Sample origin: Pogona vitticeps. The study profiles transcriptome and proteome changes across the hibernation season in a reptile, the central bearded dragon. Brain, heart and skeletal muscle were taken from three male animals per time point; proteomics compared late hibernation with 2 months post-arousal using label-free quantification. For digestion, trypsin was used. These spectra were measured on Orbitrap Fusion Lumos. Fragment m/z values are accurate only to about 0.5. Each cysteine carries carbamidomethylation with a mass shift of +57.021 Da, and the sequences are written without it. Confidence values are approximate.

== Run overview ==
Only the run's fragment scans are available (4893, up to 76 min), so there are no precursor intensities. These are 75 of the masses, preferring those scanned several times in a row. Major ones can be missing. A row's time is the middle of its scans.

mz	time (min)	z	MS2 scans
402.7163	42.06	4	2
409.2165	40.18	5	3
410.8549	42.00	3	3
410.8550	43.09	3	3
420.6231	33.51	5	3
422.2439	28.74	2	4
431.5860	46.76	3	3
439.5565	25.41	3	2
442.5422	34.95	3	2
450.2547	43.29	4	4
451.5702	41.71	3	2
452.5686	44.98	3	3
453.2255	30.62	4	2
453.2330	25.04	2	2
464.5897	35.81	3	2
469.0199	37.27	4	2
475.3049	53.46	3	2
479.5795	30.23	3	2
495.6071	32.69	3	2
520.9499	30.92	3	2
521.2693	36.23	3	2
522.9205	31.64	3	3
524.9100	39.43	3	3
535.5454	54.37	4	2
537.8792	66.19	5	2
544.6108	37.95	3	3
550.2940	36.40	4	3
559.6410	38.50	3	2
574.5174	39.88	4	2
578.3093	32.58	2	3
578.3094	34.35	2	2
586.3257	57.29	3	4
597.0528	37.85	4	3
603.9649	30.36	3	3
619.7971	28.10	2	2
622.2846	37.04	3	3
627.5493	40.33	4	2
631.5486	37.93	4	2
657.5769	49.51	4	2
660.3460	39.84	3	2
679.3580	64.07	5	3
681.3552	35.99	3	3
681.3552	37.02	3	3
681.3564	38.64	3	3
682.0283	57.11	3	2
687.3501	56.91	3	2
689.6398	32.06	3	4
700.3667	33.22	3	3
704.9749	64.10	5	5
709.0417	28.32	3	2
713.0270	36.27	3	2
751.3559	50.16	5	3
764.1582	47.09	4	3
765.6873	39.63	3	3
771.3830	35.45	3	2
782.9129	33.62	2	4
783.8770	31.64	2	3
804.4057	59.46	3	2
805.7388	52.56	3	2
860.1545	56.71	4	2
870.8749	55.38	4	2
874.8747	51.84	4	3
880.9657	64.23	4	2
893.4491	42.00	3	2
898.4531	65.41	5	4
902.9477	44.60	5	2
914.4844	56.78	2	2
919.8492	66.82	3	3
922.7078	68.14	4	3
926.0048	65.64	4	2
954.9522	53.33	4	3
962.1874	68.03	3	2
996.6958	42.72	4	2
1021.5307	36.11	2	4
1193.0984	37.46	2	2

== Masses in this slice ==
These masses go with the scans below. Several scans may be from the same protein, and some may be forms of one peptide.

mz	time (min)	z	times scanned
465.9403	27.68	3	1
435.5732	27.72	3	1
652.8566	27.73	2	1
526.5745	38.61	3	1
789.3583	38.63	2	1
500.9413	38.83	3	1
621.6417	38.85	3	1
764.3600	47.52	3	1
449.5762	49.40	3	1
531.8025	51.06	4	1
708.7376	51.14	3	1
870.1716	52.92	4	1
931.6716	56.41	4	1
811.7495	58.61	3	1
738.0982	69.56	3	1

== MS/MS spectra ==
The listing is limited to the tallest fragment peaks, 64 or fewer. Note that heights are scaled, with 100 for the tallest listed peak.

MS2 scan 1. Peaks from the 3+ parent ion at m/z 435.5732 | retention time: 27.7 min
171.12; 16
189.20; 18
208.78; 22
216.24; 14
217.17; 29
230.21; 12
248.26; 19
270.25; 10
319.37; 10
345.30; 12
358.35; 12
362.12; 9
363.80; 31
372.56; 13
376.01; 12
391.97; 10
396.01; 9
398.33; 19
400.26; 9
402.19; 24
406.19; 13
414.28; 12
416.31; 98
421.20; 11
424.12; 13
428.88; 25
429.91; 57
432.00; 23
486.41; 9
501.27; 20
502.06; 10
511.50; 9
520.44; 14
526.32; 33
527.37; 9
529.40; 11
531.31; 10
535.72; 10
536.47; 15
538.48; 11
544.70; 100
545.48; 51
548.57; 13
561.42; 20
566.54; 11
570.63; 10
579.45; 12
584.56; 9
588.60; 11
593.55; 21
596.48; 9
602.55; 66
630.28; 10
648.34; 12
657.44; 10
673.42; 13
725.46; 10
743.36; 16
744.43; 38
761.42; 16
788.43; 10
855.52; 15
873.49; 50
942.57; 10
Peak identities:
y2 +TK	248.26
y3 +A	319.37
y4 +P	416.31
y6 +LK	657.44
y7 +S	744.43
y8 +E	873.49
y9(2+) +K	501.27
y11(2+) +DS	602.55
b2 +TD	217.17
b5 +SKE	561.42
b6 +S	648.34
b7 +L	761.42
b10(2+) +KPA	529.40
y2-18	230.21
y4-18	398.33
b4-18	414.28
a2	189.20
y10(3+) or y7-18(2+)	363.80
y10(2+) or y5	544.70
parent-18(3+)	429.91
Putative peptide: TDSKESLKPATK - 0.99

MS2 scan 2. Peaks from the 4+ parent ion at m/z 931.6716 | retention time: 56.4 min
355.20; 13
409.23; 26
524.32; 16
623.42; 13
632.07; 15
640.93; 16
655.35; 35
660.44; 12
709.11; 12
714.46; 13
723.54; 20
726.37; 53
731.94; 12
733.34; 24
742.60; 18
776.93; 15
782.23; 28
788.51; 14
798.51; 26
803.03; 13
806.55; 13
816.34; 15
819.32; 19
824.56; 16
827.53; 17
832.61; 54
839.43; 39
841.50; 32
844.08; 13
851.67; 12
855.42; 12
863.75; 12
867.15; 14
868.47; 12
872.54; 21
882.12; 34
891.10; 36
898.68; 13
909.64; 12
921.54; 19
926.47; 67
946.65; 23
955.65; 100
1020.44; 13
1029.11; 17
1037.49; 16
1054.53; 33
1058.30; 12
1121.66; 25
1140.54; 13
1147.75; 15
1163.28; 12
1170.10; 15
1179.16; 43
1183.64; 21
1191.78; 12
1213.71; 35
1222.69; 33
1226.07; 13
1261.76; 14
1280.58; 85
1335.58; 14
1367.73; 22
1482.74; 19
Peak identities:
y3 +FSR	409.23
y4 +D	524.32
y5 +M	655.35
y6 +A	726.37
y7 +L	839.43
y8 +S	926.47
y9 +Q	1054.53
y10 +E	1183.64
y11 +P	1280.58
y11(2+)	640.93
y12 +S	1367.73
y13 +D	1482.74
b8	921.54
b15(2+)	841.50
b16(2+) +V	891.10
b17(2+) +E	955.65
b18(2+) +F	1029.11
b20(2+) +GQ	1121.66
b21(2+) +D	1179.16
b22(2+) +S	1222.69
b24(2+) +PE	1335.58
y9-17	1037.49
b7-18	816.34
b16-18(2+)	882.12
b17-18(2+)	946.65
b22-18(2+)	1213.71
b21-18(2+) or y31-18(3+)	1170.10
Putative peptide: TPVQDHRSPEQSTMSVEFGQDSPEQSLAMDFSR - 0.99

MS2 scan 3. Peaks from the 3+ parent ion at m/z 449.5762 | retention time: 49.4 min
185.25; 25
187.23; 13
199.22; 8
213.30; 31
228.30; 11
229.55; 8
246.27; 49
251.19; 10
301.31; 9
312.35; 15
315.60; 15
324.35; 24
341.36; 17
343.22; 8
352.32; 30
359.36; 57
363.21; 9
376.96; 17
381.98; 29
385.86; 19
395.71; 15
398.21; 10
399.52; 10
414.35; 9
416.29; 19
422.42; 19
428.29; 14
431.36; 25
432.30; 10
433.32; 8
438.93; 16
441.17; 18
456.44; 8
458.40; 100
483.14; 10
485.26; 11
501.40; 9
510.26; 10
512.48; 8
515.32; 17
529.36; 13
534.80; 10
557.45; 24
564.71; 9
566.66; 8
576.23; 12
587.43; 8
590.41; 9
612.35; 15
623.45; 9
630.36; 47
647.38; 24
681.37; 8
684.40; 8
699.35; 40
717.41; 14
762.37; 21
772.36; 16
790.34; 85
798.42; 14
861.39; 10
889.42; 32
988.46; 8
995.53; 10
Peak identities:
y2 +VK	246.27
y3 +L	359.36
y4 +V	458.40
y5 +V	557.45
y6 +C	717.41
y8 +YD	995.53
y9(2+) +H	566.66
y10(2+) +L	623.45
b3 +TLH	352.32
b4 +Y	515.32
b5 +D	630.36
b6 +C	790.34
b6(2+)	395.71
b7 +V	889.42
b8 +V	988.46
y3-18	341.36
b5-18	612.35
b6-18	772.36
a2	187.23
a3	324.35
Putative peptide: TLHYDCVVLVK - 0.99

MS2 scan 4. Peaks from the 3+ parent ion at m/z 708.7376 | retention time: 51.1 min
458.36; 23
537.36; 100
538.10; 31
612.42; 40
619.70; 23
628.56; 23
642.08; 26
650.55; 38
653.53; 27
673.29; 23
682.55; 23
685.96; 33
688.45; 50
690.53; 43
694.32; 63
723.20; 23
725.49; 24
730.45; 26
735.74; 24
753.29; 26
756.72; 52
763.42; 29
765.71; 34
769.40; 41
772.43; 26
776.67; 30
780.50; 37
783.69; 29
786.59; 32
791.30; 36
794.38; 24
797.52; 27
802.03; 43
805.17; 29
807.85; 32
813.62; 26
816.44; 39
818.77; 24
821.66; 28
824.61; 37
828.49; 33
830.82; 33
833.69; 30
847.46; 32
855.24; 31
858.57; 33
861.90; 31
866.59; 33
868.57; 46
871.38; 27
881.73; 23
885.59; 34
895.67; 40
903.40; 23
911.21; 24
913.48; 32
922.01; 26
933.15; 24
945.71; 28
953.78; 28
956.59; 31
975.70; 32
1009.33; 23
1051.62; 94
Peak identities:
y5	612.42
y6 +I	725.49
y7 +V	824.61
y8 +A	895.67
y10 +GV	1051.62
y12(2+) +AD	619.70
b10(2+)	537.36
b17(2+)	855.24
b19(2+) +LQ	975.70
Putative peptide: TTRREGVSADGVAVIPVLQR - 0.98

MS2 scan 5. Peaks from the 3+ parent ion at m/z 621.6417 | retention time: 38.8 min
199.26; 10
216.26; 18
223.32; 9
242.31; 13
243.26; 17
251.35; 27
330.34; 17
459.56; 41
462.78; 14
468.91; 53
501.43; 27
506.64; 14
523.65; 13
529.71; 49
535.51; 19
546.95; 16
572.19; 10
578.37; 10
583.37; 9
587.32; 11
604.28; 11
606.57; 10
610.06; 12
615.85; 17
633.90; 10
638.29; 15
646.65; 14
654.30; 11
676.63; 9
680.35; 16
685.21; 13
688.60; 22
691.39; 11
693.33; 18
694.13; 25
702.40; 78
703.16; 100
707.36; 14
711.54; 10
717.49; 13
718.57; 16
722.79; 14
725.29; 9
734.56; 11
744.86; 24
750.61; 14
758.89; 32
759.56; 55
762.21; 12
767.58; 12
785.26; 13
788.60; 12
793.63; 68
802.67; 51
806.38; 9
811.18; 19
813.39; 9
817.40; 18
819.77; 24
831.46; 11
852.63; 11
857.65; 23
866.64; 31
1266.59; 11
Peak identities:
y11(2+)	610.06
y13(2+) +AD	703.16
b2 +HL	251.35
b4 +AH	459.56
b8	817.40
b12(2+)	638.29
b13(3+) +Q	468.91
b14(2+) +I	758.89
b14(3+)	506.64
b15(2+) +S	802.67
b16(2+) +Q	866.64
y2-18	242.31
y2-17	243.26
y3-17	330.34
b15-18(2+)	793.63
b16-18(2+)	857.65
a2	223.32
b7 or b13(2+)	702.40
parent-18(3+)	615.85
Putative peptide: HLAHADGDSRNTQISQI - 0.99

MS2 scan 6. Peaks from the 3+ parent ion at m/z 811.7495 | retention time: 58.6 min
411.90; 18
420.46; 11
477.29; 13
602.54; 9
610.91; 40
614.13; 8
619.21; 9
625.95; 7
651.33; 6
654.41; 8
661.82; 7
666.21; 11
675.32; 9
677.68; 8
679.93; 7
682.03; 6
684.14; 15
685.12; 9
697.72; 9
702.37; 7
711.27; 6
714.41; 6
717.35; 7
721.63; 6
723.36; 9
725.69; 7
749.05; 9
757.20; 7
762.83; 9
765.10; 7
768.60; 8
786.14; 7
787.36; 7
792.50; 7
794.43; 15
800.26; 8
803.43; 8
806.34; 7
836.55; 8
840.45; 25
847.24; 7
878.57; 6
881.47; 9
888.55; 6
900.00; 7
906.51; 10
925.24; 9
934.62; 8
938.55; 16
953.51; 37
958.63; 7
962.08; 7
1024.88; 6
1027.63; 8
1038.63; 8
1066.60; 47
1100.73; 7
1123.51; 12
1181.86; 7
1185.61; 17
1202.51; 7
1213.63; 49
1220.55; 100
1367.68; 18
Peak identities:
y6	666.21
y7 +Q	794.43
y8 +S	881.47
y9 +G	938.55
y11 +GQ	1123.51
y12 +P	1220.55
y12(2+)	610.91
y13 +F	1367.68
b6	654.41
b8 +SV	840.45
b9 +L	953.51
b9(2+)	477.29
b11 +LF	1213.63
b7-18	723.36
a10	1038.63
y13-18(2+) or b13-18(2+)	675.32
y13(2+) or b13(2+)	684.14
b10 or y10	1066.60
Putative peptide: RAPEEASVLLFPGQGSQFVGMGR - 0.99

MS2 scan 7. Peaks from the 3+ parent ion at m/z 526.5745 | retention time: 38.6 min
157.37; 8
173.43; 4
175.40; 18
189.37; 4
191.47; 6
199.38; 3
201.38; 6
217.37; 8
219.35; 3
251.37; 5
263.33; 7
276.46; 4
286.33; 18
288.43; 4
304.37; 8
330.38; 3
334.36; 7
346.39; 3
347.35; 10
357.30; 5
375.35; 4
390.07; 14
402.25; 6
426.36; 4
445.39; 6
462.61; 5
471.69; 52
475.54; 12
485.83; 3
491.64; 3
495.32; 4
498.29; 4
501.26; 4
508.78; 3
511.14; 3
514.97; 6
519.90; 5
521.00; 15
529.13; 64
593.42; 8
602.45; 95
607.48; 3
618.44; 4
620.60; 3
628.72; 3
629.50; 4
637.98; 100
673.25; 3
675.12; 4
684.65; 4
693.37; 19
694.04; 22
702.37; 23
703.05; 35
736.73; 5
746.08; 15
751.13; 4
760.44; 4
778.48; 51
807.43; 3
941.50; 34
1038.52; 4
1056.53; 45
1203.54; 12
Peak identities:
y3 +ATR	347.35
y4 +K	475.54
y6(2+) +SE	346.39
y7 +S	778.48
y7(2+)	390.07
y8 +Y	941.50
y8(2+)	471.69
y9 +D	1056.53
y9(2+)	529.13
y10 +F	1203.54
y10(2+)	602.45
y11(2+) +A	637.98
y13(2+) +SE	746.08
b3 +SSE	304.37
b4 +A	375.35
y3-17	330.38
b3-18	286.33
b4-18	357.30
y1-18 or b2-18	157.37
y1 or b2	175.40
b13-18(2+) or y12-18(2+)	693.37
y12(2+) or b13(2+)	702.37
parent-18(3+)	521.00
Putative peptide: SSEAFDYSSEKATR - 0.99

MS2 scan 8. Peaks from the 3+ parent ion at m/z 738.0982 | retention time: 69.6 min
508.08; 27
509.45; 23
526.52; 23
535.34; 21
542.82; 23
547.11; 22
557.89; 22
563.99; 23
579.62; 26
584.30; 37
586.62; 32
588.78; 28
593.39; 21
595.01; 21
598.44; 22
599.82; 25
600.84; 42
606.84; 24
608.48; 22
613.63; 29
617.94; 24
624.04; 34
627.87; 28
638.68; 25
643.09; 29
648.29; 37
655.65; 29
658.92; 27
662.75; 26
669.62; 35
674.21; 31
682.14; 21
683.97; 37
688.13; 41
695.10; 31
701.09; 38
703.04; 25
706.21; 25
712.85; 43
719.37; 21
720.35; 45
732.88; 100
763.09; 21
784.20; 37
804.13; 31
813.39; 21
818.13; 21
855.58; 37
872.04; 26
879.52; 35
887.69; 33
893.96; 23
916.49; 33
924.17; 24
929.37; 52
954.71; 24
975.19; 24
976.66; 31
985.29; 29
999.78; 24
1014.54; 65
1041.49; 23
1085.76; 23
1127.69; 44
Peak identities: no ion series assigned
Putative peptide: not identified

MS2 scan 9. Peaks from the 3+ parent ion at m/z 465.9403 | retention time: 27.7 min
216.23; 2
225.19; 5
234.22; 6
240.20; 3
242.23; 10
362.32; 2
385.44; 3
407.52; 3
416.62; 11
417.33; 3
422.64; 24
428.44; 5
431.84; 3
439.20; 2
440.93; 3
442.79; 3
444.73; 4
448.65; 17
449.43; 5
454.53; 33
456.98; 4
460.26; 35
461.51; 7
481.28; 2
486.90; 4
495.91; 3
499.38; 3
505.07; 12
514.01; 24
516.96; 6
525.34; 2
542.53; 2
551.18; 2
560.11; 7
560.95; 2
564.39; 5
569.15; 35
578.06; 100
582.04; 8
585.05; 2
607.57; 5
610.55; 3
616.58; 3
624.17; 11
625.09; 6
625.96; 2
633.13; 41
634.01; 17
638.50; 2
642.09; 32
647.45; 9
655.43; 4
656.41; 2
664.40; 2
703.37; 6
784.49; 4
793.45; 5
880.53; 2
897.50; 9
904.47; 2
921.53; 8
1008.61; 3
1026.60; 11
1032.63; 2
Peak identities: no ion series assigned
Putative peptide: unknown

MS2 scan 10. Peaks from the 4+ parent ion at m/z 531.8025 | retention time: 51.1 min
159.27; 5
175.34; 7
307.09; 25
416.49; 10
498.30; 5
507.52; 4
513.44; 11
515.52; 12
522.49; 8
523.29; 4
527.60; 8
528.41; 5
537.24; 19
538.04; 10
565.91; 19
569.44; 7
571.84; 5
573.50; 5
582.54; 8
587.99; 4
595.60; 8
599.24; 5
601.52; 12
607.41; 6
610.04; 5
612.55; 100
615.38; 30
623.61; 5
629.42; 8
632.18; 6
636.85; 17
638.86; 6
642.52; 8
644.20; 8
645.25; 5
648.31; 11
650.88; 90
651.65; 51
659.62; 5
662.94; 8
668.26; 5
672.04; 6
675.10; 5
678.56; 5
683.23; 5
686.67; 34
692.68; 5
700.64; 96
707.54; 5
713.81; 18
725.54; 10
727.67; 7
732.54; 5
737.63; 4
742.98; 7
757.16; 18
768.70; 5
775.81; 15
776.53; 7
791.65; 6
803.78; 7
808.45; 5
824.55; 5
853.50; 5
The same neutral mass as scan 4, in a different charge state and at about the same time. The peaks in common include that scan's b10(2+), y5, y6 and y7.
Peak identities:
y3 +LQR	416.49
y5 +PV	612.55
y5(2+)	307.09
y6 +I	725.54
y7 +V	824.55
b10(2+)	537.24
b11(2+) +G	565.91
b12(2+) +V	615.38
b14(2+) +AV	700.64
b15(2+) +I	757.16
y4 or b4	515.52
b13(2+) or b19(3+)	650.88
Putative peptide: TTRREGVSADGVAVIPVLQR - 0.99

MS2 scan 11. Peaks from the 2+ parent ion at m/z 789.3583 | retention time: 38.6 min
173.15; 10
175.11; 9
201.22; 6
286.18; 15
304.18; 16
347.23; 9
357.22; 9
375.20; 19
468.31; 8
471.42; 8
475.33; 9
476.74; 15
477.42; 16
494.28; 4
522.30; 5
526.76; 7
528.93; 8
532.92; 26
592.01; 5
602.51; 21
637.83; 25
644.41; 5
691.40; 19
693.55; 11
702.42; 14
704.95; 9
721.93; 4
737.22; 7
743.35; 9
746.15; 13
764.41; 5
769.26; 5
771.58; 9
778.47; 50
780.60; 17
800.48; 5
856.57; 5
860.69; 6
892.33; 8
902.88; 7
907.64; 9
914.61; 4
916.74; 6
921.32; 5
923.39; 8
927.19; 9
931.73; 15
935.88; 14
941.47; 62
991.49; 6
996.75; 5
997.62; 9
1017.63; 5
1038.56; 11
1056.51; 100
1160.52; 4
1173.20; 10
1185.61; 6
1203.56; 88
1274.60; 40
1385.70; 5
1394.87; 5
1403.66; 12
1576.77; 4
The same neutral mass as scan 7, at another charge and at about the same time. Recurring here: scan 7's y8, y8(2+), y9, y9(2+), y10, y10(2+), y11(2+) and y13(2+).
Peak identities:
y3 +ATR	347.23
y4 +K	475.33
y6 +SE	691.40
y7 +S	778.47
y8 +Y	941.47
y8(2+)	471.42
y9 +D	1056.51
y9(2+)	528.93
y10 +F	1203.56
y10(2+)	602.51
y11 +A	1274.60
y11(2+)	637.83
y13(2+) +SE	746.15
b3 +SSE	304.18
b4 +A	375.20
b5 +F	522.30
b7 +DY	800.48
y8-18	923.39
y9-18	1038.56
y10-18	1185.61
b3-18	286.18
b4-18	357.22
a5	494.28
b2 or y1	175.11
y12-18(2+) or b13-18(2+)	693.55
y12(2+) or b13(2+)	702.42
y12 or b13	1403.66
parent-18(2+)	780.60
Putative peptide: SSEAFDYSSEKATR - 0.99

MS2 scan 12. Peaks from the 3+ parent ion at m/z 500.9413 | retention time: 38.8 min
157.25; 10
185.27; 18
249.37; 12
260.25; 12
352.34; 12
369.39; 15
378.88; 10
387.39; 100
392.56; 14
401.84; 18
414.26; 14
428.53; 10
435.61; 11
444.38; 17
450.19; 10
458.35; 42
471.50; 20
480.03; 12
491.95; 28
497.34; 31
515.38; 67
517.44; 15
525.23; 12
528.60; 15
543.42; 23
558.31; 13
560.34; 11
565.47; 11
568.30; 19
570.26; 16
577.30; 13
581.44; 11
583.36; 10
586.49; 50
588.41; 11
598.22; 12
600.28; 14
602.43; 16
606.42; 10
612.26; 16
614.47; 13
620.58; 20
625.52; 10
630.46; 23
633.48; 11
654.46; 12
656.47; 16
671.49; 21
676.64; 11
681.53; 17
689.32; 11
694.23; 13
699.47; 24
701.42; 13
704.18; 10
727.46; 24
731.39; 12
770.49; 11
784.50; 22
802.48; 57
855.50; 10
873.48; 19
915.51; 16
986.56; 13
Peak identities:
y5	630.46
y10(2+)	558.31
b5	602.43
b4-18 or y4-18	497.34
y4 or b4	515.38
b6 or y6	701.42
b9 or y9	986.56
Putative peptide: (ac)-MVLESVVADLLNR - 0.98

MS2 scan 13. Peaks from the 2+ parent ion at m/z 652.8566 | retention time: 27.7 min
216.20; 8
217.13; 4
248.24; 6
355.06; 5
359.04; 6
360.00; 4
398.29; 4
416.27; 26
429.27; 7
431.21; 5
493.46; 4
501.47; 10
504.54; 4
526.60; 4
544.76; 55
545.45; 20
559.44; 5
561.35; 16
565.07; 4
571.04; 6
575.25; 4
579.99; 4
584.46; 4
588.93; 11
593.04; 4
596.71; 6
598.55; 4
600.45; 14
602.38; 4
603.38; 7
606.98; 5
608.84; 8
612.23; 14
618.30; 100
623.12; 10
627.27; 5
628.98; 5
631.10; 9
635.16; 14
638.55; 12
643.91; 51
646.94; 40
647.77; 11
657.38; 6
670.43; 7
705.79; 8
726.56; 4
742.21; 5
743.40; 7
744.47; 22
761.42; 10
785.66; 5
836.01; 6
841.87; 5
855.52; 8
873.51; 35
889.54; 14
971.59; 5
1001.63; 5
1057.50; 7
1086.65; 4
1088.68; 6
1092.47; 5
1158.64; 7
The same neutral mass as scan 1, in a different charge state and at about the same time. Recurring here: that scan's b7, y2, y4, y6, y7, y8, y9(2+) and y11(2+).
Peak identities:
y2 +TK	248.24
y4 +PA	416.27
y6 +LK	657.38
y7 +S	744.47
y8 +E	873.51
y9 +K	1001.63
y9(2+)	501.47
y10 +S	1088.68
y10(2+)	544.76
y11(2+) +D	602.38
b2 +TD	217.13
b5 +SKE	561.35
b7 +SL	761.42
b8 +K	889.54
b10 +PA	1057.50
b11 +T	1158.64
y4-18	398.29
y7-18	726.56
y8-18	855.52
b7-18	743.40
parent-18(2+)	643.91
Putative peptide: TDSKESLKPATK - 0.99

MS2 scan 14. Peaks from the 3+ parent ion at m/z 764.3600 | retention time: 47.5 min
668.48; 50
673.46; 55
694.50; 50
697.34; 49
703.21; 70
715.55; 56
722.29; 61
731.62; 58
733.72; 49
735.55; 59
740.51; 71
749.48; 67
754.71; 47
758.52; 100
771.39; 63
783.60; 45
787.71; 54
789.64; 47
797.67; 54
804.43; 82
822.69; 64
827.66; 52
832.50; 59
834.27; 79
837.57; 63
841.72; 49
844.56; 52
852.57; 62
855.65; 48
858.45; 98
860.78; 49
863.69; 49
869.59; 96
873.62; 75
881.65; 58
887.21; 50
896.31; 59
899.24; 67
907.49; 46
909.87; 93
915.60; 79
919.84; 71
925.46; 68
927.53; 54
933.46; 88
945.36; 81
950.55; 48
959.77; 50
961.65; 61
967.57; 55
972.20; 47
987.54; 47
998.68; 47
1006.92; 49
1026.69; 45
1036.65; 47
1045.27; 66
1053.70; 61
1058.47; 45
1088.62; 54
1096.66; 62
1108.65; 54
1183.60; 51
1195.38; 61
Peak identities:
y6	703.21
y7 +T	804.43
y8 +E	933.46
y9 +Y	1096.66
y10 +S	1183.60
y18(2+)	1045.27
b8	858.45
b9 +S	945.36
b15(2+)	844.56
parent-18(3+)	758.52
Putative peptide: TTRSPEADSYSYETVEQVTK - 0.90

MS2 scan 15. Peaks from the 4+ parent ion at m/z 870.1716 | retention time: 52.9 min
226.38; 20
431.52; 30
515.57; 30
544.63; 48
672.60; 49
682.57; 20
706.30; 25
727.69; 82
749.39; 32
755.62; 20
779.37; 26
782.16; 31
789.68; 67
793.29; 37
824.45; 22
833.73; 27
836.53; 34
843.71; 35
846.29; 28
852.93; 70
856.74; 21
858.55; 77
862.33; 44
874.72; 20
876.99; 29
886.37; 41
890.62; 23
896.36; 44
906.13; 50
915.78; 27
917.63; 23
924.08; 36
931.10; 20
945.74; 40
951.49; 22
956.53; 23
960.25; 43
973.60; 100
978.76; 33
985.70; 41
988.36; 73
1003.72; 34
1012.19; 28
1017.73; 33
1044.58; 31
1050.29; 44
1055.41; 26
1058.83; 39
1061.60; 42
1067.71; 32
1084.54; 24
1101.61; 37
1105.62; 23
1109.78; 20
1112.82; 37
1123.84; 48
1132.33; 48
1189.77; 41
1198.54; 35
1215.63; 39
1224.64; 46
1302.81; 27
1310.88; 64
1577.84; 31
Peak identities:
y3 +QQR	431.52
y4 +L	544.63
y5 +Q	672.60
y6 +W	858.55
y7 +D	973.60
y8 +Q	1101.61
y9 +N	1215.63
y23(3+)	906.13
b10	1105.62
b14(2+)	779.37
b15(2+) +F	852.93
b16(2+) +S	896.36
b17(2+) +Q	960.25
b20(2+) +GGT	1067.71
b21(2+) +E	1132.33
b22(3+) +N	793.29
b24(2+) +QD	1310.88
y7-17	956.53
y8-17	1084.54
Putative peptide: HATRLPSNLDNLSHFSQGGTENQDWQLQQR - 0.99

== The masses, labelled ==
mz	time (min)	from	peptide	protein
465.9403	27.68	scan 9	unknown	-
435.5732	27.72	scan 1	TDSKESLKPATK	MAP1B
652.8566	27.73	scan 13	TDSKESLKPATK	MAP1B
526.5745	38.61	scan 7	SSEAFDYSSEKATR	MAP1B
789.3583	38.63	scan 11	SSEAFDYSSEKATR	MAP1B
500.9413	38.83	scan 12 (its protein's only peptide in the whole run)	(ac)-MVLESVVADLLNR	VPS13C (rests on one peptide)
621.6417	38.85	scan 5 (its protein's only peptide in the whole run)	HLAHADGDSRNTQISQI	ABRAXAS2 (rests on one peptide)
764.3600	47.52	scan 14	TTRSPEADSYSYETVEQVTK	MAP1B
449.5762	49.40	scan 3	TLHYDCVVLVK	NUDT5
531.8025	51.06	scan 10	TTRREGVSADGVAVIPVLQR	NUDT5
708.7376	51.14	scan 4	TTRREGVSADGVAVIPVLQR	NUDT5
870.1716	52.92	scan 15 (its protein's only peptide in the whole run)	HATRLPSNLDNLSHFSQGGTENQDWQLQQR	OPTN (rests on one peptide)
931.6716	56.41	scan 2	TPVQDHRSPEQSTMSVEFGQDSPEQSLAMDFSR	MAP1B
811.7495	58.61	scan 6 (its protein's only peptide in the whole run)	RAPEEASVLLFPGQGSQFVGMGR	MCAT (rests on one peptide)
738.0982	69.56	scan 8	unknown	-

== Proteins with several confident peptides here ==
- Scans 1, 2, 7, 11, 13 and 14: 4 peptides of Microtubule-associated protein 1B (MAP1B, A0A6J0TBL4). These scans cover residues 537-548, 1626-1658 and 1903-1936 of its 2400 residues.
- Scans 3, 4 and 10: 2 peptides of ADP-sugar pyrophosphatase (NUDT5, A0A6J0U0K5). These scans cover residues 52-82 of its 220 residues.